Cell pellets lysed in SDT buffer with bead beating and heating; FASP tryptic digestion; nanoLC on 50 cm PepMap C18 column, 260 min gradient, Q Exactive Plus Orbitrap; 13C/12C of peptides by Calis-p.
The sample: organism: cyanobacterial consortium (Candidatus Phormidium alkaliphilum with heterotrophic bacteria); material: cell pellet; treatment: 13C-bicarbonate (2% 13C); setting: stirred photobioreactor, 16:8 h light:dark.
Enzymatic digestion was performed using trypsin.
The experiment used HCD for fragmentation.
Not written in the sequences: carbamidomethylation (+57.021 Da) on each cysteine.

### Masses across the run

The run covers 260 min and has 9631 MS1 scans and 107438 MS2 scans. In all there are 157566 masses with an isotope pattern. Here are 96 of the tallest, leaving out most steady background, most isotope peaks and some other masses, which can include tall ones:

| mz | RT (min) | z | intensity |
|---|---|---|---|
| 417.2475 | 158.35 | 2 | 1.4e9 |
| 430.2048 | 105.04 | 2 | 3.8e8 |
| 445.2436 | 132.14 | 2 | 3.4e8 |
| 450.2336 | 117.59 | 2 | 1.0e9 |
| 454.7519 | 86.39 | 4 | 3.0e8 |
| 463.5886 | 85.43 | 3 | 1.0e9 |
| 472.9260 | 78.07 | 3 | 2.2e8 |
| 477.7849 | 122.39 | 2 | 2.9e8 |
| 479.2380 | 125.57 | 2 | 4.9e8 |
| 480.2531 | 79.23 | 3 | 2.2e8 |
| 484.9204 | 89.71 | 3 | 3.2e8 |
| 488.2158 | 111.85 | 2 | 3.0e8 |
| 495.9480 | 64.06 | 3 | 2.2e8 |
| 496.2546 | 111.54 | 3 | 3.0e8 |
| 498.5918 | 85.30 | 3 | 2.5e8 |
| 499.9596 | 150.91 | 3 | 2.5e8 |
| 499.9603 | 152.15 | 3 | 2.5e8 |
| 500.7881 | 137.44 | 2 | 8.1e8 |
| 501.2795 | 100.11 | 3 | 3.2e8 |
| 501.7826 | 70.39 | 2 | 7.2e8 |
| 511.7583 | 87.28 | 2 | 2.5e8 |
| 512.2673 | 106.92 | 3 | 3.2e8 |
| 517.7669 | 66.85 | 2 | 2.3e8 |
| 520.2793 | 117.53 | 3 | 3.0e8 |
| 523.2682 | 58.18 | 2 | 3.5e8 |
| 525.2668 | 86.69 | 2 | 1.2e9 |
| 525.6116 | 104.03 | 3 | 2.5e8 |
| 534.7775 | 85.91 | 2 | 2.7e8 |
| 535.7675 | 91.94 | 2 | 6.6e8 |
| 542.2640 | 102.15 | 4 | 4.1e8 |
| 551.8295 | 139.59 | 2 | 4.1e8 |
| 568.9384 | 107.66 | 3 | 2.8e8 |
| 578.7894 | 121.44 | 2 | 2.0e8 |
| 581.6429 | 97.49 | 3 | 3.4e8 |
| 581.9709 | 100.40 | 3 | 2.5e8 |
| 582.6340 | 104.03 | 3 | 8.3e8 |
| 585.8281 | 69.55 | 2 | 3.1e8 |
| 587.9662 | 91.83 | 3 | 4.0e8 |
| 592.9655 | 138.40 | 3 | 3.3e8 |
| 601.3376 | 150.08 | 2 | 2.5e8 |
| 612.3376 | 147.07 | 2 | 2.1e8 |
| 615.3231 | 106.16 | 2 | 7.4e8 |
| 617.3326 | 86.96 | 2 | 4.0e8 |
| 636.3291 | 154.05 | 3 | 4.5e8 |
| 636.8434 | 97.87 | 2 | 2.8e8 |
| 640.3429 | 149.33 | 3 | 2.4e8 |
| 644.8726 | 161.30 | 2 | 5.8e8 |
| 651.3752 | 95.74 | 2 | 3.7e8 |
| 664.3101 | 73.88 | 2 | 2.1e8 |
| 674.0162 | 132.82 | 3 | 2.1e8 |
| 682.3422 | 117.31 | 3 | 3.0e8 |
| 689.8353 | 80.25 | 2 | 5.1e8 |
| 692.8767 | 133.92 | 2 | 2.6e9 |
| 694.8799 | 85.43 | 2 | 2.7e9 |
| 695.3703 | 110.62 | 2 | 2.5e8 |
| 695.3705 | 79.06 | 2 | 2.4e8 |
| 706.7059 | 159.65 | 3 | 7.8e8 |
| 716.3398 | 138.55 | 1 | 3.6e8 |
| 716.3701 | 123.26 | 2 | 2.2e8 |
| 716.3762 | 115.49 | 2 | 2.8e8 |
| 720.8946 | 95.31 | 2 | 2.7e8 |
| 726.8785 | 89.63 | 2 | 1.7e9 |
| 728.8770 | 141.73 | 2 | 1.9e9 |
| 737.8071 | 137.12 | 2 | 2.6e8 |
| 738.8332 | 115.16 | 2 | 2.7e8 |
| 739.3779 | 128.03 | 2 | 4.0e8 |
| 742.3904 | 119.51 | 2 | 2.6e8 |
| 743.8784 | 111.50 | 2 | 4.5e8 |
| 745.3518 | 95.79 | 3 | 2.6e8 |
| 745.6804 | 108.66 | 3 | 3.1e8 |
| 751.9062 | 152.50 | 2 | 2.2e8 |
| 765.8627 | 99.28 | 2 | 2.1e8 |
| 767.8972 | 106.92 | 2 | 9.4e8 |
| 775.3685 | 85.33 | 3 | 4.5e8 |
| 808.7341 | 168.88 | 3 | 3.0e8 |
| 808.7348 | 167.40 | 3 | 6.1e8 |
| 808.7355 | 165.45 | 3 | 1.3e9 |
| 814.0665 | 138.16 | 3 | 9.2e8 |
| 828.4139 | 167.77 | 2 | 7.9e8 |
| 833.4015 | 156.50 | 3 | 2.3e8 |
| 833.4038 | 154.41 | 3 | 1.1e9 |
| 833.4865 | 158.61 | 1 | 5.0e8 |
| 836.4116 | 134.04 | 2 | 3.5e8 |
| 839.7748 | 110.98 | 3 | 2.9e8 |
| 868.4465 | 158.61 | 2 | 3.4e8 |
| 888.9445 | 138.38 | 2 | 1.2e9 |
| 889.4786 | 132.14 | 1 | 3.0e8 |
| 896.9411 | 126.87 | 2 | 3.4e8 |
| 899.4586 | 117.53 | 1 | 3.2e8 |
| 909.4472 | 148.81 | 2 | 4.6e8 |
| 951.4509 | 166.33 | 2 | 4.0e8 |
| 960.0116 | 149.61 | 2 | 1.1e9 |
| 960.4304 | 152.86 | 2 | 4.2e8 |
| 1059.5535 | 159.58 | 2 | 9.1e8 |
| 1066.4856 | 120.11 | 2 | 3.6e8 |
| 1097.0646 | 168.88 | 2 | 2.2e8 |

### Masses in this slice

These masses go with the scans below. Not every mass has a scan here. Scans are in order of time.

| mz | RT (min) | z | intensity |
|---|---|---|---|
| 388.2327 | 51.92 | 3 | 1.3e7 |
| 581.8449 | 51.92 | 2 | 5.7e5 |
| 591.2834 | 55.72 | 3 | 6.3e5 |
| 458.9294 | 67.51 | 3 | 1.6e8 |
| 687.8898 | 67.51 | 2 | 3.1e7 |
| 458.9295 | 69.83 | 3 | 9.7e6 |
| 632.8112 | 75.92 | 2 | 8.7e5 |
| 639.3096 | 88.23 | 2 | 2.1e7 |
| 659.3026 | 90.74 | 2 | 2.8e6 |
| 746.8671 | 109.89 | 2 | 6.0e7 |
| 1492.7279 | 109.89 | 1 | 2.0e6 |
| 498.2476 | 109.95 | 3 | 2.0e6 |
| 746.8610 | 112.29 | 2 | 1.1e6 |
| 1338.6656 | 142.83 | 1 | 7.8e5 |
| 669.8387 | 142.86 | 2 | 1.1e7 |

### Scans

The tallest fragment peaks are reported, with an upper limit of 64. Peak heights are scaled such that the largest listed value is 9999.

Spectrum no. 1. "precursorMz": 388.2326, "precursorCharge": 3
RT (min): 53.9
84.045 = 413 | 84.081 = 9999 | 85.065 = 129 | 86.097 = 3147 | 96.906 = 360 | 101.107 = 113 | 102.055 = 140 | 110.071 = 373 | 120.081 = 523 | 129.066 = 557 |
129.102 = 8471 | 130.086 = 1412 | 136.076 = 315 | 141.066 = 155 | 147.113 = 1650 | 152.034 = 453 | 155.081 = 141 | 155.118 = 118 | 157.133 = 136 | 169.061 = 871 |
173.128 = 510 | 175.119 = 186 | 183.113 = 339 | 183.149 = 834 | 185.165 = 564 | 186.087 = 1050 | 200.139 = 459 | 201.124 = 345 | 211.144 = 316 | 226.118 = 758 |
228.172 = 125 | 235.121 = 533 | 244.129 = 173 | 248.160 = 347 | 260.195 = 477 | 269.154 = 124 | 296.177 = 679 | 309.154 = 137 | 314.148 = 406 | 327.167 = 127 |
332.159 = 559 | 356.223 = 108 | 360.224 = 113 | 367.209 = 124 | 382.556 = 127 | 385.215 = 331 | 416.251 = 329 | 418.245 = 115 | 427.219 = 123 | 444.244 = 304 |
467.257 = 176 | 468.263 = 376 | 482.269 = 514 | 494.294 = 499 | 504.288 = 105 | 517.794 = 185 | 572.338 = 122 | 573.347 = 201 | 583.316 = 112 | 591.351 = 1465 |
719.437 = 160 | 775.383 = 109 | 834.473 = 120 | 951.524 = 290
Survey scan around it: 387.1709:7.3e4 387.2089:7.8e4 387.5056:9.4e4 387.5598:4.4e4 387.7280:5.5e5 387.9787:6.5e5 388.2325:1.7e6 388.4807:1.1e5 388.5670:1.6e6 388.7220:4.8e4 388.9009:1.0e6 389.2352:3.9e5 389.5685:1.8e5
What each peak is: y1 +K 147.113; y6 719.437; y6^2+ 360.224; y8^2+ +SE 468.263; y9^2+ +V 517.794; b2 +KV 228.172; b4 +SE 444.244; y1-H2O 129.102; y1-NH3 130.086; b2-NH3 211.144; b4-NH3 427.219; a1 101.107; a4 416.251; prec-NH3^3+ 382.556; imm(E-H2O) 84.045; imm(K-NH3) 84.081; imm(L/I) 86.097; imm(E) 102.055; imm(F) 120.081
Suggested sequence: KVSEIAIQFK
Certainty: fairly high

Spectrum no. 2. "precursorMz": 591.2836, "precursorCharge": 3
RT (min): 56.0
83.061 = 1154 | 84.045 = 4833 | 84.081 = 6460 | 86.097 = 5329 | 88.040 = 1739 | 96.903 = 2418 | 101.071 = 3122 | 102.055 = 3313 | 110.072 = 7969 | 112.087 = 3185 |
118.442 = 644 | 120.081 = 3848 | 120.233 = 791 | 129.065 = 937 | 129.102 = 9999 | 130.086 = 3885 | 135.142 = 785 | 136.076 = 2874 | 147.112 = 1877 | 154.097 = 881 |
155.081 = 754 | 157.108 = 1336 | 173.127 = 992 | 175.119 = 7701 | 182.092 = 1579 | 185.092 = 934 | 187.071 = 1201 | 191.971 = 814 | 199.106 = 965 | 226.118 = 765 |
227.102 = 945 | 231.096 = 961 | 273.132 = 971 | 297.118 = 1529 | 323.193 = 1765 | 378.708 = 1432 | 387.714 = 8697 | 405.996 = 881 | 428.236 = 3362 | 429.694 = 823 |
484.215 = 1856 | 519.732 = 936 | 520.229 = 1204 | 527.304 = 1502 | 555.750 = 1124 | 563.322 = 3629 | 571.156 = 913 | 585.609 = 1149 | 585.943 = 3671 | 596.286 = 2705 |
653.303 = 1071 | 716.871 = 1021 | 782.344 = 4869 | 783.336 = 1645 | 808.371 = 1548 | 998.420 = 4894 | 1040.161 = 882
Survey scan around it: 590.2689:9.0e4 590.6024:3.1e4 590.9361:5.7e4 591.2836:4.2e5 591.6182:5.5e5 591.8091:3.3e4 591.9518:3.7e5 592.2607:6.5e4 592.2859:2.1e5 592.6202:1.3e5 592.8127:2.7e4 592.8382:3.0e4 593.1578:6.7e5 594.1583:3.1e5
What each peak is: y1 +R 175.119; y5^2+ 323.193; y6^2+ +E 387.714; y13^2+ 808.371; b4 596.286; b5 +G 653.303; b6 +E 782.344; b8 +TD 998.420; y1-H2O 157.108; y3-NH3 428.236; y4-NH3 527.304; y6-H2O^2+ 378.708; prec-NH3^3+ 585.609; imm(E-H2O) 84.045; imm(D) 88.040; imm(E) 102.055; imm(R-NH3) 112.087; imm(F) 120.081; imm(Y) 136.076
Suggested sequence: REYFGETDETVNRR
Certainty: high

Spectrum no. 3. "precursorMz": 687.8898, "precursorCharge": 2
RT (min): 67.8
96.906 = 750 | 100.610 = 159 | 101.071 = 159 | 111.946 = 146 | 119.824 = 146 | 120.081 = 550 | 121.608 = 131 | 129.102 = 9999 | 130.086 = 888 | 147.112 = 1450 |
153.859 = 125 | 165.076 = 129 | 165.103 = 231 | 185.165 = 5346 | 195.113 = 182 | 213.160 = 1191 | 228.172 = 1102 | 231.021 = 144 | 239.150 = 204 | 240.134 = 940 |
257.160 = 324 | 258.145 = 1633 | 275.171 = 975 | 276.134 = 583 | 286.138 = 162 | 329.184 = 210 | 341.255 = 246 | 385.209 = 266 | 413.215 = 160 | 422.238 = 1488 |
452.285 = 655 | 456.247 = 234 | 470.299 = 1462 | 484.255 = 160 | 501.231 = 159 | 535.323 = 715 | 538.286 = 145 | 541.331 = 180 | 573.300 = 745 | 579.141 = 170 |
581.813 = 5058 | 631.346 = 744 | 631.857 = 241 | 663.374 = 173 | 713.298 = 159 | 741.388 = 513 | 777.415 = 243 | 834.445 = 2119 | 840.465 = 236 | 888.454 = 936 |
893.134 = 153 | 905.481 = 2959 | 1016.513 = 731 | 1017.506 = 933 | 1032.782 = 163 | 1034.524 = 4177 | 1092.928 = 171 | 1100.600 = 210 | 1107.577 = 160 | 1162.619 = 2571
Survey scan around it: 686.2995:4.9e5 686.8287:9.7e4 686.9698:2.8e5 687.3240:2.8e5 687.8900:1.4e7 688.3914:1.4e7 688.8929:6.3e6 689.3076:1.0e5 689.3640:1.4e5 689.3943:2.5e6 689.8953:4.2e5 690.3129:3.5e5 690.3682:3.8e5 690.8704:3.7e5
What each peak is: y1 +K 147.112; y2 +Q 275.171; y3 +F 422.238; y4 +L 535.323; y5 +Q 663.374; y6 +N 777.415; y7 +G 834.445; y8 +A 905.481; y9 +E 1034.524; y10 +K 1162.619; y10^2+ 581.813; y11^2+ +V 631.346; b2 +IV 213.160; b3 +K 341.255; b4 +E 470.299; b5 +A 541.331; b8 +GNQ 840.465; b10 +LF 1100.600; y1-H2O 129.102; y1-NH3 130.086; y2-H2O 257.160; y2-NH3 258.145; y8-NH3 888.454; y9-H2O 1016.513; y9-NH3 1017.506; y10-NH3^2+ 573.300; b4-H2O 452.285; a2 185.165; internal VK 228.172; internal FQ 276.134; internal GNQL 413.215; imm(Q) 101.071; imm(F) 120.081
Suggested sequence: IVKEAGNQLFQK
Certainty: high

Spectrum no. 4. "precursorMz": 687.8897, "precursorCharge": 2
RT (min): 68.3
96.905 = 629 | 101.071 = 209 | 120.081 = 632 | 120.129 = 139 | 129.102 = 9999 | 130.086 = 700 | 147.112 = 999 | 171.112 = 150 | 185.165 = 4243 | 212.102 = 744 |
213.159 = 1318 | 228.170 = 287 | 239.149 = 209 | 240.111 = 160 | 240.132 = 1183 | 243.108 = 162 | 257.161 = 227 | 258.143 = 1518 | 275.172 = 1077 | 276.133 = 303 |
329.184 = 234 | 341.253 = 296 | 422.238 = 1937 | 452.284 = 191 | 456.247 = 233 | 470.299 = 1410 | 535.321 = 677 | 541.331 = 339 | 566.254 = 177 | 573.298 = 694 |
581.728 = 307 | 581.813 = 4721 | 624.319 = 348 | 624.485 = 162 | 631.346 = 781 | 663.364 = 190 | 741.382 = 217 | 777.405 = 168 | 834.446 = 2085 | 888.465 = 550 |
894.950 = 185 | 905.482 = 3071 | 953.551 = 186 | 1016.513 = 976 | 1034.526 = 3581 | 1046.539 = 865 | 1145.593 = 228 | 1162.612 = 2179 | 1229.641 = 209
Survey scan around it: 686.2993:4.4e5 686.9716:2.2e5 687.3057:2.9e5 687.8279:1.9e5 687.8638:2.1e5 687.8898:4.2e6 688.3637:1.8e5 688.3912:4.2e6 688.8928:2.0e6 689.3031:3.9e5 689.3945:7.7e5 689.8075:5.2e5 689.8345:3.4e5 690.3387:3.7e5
The same precursor as scan 3. Recurring here: scan 3's y3, y4, y7, y8, y9, y10, y10^2+ and y11^2+.
What each peak is: y1 +K 147.112; y2 +Q 275.172; y3 +F 422.238; y4 +L 535.321; y7 +GNQ 834.446; y8 +A 905.482; y9 +E 1034.526; y10 +K 1162.612; y10^2+ 581.813; y11^2+ +V 631.346; b2 +IV 213.159; b3 +K 341.253; b4 +E 470.299; b5 +A 541.331; y1-H2O 129.102; y1-NH3 130.086; y2-H2O 257.161; y2-NH3 258.143; y8-NH3 888.465; y9-H2O 1016.513; y10-NH3 1145.593; y10-NH3^2+ 573.298; b4-H2O 452.284; a2 185.165; internal VK 228.170; internal NQ 243.108; internal FQ 276.133; internal KEA 329.184; imm(Q) 101.071; imm(F) 120.081
Suggested sequence: IVKEAGNQLFQK
Certainty: high

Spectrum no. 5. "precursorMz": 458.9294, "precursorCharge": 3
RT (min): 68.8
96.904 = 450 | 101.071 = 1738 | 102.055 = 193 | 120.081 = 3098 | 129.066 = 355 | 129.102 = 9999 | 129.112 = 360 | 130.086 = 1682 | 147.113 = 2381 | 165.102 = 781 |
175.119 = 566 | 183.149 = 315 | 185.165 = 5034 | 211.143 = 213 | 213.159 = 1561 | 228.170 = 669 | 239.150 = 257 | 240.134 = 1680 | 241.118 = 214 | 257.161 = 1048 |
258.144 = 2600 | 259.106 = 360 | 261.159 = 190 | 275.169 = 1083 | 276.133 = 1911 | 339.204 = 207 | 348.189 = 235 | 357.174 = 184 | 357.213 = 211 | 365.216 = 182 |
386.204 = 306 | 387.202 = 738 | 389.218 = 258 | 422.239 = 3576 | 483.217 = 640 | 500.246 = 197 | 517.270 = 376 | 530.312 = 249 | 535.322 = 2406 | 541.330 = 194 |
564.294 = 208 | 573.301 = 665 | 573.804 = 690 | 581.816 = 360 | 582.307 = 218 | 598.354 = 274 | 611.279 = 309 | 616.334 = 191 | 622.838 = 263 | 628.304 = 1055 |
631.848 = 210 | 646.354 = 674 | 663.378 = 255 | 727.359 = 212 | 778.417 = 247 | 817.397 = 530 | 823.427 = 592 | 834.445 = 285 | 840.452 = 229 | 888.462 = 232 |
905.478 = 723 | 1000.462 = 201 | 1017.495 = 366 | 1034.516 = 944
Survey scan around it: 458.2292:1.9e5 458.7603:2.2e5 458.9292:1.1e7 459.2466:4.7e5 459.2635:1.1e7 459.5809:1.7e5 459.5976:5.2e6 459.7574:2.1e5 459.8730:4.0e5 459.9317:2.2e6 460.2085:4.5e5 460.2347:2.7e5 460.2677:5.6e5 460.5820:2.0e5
Same neutral mass as scan 3, in a different charge state. Shared peaks include that scan's y2, y3, y4, y5, y7, y8, y9 and y10^2+.
What each peak is: y1 +K 147.113; y2 +Q 275.169; y3 +F 422.239; y4 +L 535.322; y5 +Q 663.378; y6^2+ +N 389.218; y7 +G 834.445; y8 +A 905.478; y9 +E 1034.516; y10^2+ +K 581.816; b2 +IV 213.159; b5 +KEA 541.330; b6 +G 598.354; b8 +NQ 840.452; y1-H2O 129.102; y1-NH3 130.086; y2-H2O 257.161; y2-NH3 258.144; y5-NH3 646.354; y8-NH3 888.462; y9-NH3 1017.495; y10-NH3^2+ 573.301; y11-NH3^2+ 622.838; b7-NH3^2+ 348.189; b8-NH3 823.427; a2 185.165; internal AG 129.066; internal VK 228.170; internal LF 261.159; internal FQ 276.133; internal VKE-H2O 339.204; internal VKE 357.213; internal KEAG 386.204; imm(Q) 101.071; imm(E) 102.055; imm(F) 120.081; y10-NH3^2+ isotope 573.804
Suggested sequence: IVKEAGNQLFQK
Certainty: high

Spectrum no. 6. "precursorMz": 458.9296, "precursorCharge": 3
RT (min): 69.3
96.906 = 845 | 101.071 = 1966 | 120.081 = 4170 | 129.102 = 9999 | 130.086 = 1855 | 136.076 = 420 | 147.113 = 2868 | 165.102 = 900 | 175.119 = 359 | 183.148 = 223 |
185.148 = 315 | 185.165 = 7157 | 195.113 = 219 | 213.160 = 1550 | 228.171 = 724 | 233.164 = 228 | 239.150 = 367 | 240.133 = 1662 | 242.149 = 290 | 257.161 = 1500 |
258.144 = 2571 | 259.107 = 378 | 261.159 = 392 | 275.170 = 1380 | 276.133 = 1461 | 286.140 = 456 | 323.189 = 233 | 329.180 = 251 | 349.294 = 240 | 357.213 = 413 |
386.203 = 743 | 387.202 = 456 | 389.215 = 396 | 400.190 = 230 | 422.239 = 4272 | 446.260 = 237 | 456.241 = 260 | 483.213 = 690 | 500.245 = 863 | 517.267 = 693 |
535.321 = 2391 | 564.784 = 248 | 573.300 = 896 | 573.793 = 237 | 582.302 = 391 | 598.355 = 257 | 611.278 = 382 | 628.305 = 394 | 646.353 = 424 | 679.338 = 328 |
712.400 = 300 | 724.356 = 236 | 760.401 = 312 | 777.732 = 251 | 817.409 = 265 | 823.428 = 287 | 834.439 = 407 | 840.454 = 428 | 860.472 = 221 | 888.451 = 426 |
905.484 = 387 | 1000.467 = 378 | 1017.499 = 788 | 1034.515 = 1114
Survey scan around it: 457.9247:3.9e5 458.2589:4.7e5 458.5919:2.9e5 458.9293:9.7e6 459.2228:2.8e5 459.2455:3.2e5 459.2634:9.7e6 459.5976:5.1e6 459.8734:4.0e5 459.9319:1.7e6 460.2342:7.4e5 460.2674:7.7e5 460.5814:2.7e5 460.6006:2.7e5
Same precursor as scan 5. Recurring here: scan 5's y1, y2, y3, y4, y6^2+, y7, y8 and y9.
What each peak is: y1 +K 147.113; y2 +Q 275.170; y3 +F 422.239; y4 +L 535.321; y6^2+ +NQ 389.215; y7 +G 834.439; y8 +A 905.484; y9 +E 1034.515; b2 +IV 213.160; b6 598.355; b7 +N 712.400; b8 +Q 840.454; y1-H2O 129.102; y1-NH3 130.086; y2-H2O 257.161; y2-NH3 258.144; y5-NH3 646.353; y6-NH3 760.401; y7-NH3 817.409; y8-NH3 888.451; y9-NH3 1017.499; y10-NH3^2+ 573.300; b8-NH3 823.428; a2 185.165; internal VK 228.171; internal LF-CO 233.164; internal QL 242.149; internal LF 261.159; internal FQ 276.133; internal KEA 329.180; internal VKE 357.213; internal KEAG 386.203; imm(Q) 101.071; imm(F) 120.081
Suggested sequence: IVKEAGNQLFQK
Certainty: high

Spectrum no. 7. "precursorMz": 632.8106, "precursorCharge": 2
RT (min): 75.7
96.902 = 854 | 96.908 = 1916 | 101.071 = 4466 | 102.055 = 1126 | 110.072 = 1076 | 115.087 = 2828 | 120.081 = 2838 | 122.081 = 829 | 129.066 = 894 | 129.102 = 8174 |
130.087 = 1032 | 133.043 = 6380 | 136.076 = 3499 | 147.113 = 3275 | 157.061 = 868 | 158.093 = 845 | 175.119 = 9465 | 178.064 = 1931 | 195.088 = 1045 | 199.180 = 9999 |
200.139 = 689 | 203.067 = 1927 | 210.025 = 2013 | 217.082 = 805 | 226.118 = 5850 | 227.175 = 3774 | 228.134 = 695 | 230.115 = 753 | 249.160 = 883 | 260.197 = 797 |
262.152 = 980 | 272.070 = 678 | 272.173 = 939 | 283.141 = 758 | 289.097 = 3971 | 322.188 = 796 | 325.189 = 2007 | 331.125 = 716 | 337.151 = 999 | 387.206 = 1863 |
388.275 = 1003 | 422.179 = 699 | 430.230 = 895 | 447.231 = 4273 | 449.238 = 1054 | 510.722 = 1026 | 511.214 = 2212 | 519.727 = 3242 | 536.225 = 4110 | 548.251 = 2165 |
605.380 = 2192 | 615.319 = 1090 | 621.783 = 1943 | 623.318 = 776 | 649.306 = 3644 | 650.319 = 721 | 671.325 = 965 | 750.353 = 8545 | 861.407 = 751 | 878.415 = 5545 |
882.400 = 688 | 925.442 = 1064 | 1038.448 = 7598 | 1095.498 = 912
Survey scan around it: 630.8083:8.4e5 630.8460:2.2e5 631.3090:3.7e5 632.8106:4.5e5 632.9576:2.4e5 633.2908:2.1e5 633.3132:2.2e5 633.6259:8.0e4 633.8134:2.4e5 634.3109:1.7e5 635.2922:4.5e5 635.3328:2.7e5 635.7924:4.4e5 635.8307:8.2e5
What each peak is: y1 +R 175.119; y2 +S 262.152; y3 +C 422.179; y4 +N 536.225; y5 +L 649.306; y6 +T 750.353; y7 +Q 878.415; y8 +C 1038.448; y8^2+ 519.727; b2 +LL 227.175; b3 +C 387.206; y1-NH3 158.093; y8-H2O^2+ 510.722; y8-NH3^2+ 511.214; a2 199.180; internal LN-CO 200.139; internal LN 228.134; internal QT 230.115; internal CQ 289.097; imm(Q) 101.071; imm(C(cam)) 133.043
Suggested sequence: LLCQTLNCSR
Certainty: high

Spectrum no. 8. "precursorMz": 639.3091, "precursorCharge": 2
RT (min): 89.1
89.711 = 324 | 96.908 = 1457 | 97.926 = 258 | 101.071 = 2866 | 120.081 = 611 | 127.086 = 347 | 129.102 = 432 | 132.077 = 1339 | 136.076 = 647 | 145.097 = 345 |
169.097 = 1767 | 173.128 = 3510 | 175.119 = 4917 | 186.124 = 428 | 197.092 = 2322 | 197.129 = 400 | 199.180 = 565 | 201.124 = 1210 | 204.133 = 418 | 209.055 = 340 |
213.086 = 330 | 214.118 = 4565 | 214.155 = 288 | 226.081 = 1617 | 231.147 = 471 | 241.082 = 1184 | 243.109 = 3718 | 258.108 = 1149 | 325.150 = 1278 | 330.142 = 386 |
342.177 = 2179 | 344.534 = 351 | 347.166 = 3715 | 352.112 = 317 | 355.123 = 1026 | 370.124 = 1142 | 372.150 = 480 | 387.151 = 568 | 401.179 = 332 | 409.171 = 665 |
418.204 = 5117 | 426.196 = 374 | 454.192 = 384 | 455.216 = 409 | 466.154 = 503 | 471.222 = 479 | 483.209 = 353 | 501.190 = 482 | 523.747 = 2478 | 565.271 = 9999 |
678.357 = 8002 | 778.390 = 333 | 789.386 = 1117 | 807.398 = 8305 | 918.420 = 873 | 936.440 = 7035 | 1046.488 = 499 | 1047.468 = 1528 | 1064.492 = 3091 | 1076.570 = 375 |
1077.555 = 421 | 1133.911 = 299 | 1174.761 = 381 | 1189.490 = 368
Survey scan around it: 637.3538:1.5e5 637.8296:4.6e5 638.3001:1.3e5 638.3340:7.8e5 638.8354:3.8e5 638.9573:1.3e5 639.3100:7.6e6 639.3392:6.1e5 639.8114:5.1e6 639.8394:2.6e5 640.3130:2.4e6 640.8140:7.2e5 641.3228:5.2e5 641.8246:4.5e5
What each peak is: none
Suggested sequence: no confident match

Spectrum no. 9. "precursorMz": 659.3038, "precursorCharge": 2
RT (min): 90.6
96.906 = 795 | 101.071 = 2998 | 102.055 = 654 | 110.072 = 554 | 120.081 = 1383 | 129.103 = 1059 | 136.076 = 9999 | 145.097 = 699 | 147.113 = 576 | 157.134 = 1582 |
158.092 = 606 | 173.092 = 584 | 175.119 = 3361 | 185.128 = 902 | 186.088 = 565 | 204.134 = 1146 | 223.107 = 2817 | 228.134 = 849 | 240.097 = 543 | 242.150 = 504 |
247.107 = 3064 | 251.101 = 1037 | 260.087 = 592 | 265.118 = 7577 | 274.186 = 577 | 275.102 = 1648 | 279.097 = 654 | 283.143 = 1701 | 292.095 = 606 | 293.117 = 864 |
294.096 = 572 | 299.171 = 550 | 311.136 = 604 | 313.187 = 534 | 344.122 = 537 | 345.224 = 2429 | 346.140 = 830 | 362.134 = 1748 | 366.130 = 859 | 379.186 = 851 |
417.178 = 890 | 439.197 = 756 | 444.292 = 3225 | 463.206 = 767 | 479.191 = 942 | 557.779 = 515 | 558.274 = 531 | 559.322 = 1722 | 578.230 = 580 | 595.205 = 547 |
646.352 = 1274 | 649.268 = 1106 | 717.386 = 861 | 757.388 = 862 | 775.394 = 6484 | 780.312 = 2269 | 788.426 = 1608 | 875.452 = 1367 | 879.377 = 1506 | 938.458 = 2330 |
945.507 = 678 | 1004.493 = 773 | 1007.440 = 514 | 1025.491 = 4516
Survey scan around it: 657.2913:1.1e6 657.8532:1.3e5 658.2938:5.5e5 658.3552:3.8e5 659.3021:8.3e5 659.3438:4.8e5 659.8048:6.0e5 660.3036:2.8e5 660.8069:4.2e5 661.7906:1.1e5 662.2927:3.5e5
What each peak is: y1 +R 175.119; y2 +V 274.186; y3 +A 345.224; y4 +V 444.292; y5 +D 559.322; y7 +DT 775.394; y8 +Y 938.458; y9 +S 1025.491; b2 +EY 293.117; y1-NH3 158.092; y7-H2O 757.388; b2-H2O 275.102; b3-H2O 362.134; a1 102.055; a2 265.118; internal YS-CO 223.107; internal YS 251.101; internal YD 279.097; internal SYD 366.130; imm(Y) 136.076
Suggested sequence: EYSYDTDVAVR
Certainty: high

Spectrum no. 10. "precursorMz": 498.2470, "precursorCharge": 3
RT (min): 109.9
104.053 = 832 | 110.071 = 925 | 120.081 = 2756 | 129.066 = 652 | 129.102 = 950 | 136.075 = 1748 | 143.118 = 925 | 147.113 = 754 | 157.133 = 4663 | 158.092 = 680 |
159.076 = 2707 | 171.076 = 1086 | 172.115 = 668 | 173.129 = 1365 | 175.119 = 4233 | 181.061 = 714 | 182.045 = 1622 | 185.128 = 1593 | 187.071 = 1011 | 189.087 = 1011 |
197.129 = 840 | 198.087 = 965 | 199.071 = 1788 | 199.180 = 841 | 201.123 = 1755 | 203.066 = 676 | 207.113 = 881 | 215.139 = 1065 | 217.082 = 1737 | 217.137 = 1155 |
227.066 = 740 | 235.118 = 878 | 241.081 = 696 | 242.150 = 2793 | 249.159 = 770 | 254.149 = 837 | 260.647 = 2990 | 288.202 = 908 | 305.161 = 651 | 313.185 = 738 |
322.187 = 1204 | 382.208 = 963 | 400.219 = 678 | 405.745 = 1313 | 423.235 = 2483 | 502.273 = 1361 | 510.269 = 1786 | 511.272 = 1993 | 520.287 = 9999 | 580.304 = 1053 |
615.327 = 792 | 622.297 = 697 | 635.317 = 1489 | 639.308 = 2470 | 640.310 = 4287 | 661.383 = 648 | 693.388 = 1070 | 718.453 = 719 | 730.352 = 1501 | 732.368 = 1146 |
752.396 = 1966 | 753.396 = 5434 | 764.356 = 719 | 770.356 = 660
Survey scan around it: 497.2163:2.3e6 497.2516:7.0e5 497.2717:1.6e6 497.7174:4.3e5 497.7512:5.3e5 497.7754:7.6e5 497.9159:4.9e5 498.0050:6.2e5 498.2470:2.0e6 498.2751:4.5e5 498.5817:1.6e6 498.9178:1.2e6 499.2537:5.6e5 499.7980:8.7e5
What each peak is: y1 +R 175.119; y2 +F 322.187; y3 +T 423.235; y4 +P 520.287; y4^2+ 260.647; y5 +D 635.317; y6 +E 764.356; b2 +AL 185.128; b3 +Q 313.185; b4 +S 400.219; y1-NH3 158.092; y2-NH3 305.161; y4-H2O 502.273; b4-H2O 382.208; a2 157.133; imm(F) 120.081
Suggested sequence: ALQSLSEEDPTFR
Certainty: high
Probable second peptide in the scan: AGILETSFR (2+, m/z 497.27): b2 129.066; b3 242.150; y4 510.269; y5 639.308; y6 752.396

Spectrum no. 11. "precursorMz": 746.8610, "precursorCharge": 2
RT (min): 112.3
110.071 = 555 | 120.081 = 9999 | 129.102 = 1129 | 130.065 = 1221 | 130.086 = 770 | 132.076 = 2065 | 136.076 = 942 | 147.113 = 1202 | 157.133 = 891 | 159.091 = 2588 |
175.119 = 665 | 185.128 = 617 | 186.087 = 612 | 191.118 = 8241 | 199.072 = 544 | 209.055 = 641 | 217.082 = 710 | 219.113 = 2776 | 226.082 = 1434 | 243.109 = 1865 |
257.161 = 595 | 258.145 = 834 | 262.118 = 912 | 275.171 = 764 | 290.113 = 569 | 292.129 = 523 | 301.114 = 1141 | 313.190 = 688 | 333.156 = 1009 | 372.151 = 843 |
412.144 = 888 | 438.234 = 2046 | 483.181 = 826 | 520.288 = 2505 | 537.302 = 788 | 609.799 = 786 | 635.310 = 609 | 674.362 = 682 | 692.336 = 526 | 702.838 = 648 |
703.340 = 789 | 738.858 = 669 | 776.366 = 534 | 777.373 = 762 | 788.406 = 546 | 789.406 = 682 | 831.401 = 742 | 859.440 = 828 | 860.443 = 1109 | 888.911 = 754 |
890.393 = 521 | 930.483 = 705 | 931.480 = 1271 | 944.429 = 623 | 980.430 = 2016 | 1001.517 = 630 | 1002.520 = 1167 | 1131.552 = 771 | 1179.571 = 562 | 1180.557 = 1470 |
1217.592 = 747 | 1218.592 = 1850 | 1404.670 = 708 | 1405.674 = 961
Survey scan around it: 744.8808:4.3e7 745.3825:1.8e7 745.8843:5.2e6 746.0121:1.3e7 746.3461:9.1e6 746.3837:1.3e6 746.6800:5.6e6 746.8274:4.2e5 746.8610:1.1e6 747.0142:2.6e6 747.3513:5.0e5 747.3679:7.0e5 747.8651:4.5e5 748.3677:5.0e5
Same neutral mass as scan 10, at another charge, but 2 min later. Shared peaks include scan 10's b2, b3, y1, y4 and y5.
What each peak is: y1 +R 175.119; y4 +PTF 520.288; y5 +D 635.310; y8 +SEE 980.430; y10 +SL 1180.557; b2 +AL 185.128; b3 +Q 313.190; y12-NH3 1404.670; y12-NH3^2+ 702.838; a2 157.133; imm(F) 120.081; y12-NH3^2+ isotope 703.340; y12-NH3 isotope 1405.674
Suggested sequence: ALQSLSEEDPTFR
Certainty: fairly high

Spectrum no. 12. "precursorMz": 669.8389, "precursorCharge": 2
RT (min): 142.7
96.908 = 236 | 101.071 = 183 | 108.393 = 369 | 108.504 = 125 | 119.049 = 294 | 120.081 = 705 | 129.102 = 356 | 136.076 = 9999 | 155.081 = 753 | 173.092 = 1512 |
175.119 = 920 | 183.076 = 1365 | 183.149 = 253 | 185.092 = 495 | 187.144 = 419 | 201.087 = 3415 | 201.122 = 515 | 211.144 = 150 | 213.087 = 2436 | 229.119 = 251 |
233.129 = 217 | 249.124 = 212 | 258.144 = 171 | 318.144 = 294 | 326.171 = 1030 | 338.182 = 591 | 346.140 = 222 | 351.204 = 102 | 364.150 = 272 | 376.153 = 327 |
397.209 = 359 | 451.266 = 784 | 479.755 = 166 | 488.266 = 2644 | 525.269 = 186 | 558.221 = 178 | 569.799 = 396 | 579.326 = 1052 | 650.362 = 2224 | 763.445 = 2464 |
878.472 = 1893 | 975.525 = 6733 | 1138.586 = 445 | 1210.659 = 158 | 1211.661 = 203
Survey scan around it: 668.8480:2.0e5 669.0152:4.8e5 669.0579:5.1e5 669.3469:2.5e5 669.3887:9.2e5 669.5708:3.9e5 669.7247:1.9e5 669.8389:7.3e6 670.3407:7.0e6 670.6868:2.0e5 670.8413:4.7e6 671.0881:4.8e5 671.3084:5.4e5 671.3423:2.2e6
What each peak is: y1 +R 175.119; y2 +Y 338.182; y3 +L 451.266; y4 +Q 579.326; y5 +A 650.362; y6 +L 763.445; y7 +D 878.472; y8 +P 975.525; y8^2+ 488.266; y9 +Y 1138.586; y9^2+ 569.799; b2 +EA 201.087; b3 +Y 364.150; y8-NH3^2+ 479.755; b2-H2O 183.076; b3-H2O 346.140; b5-H2O 558.221; a2 173.092; internal PD-CO 185.092; internal DL-CO 201.122; internal PD 213.087; internal DL 229.119; internal PDL 326.171; internal YPD 376.153; internal PDLA 397.209; internal PDLAQ 525.269; imm(Q) 101.071; imm(Y) 136.076
Suggested sequence: EAYPDLAQLYR
Certainty: high

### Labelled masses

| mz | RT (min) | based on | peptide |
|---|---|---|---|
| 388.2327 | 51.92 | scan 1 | KVSEIAIQFK |
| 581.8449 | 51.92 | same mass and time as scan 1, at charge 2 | KVSEIAIQFK |
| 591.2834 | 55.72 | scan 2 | REYFGETDETVNRR |
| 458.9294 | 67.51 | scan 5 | IVKEAGNQLFQK |
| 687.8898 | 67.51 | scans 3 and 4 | IVKEAGNQLFQK |
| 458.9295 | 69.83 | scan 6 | IVKEAGNQLFQK |
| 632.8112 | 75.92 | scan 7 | LLCQTLNCSR |
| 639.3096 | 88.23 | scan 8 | no label |
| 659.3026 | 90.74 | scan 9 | EYSYDTDVAVR |
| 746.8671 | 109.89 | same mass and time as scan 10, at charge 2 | ALQSLSEEDPTFR |
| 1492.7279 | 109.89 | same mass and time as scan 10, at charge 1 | ALQSLSEEDPTFR |
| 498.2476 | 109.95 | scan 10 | ALQSLSEEDPTFR |
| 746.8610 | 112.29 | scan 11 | ALQSLSEEDPTFR |
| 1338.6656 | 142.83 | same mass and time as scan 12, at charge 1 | EAYPDLAQLYR |
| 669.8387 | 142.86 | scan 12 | EAYPDLAQLYR |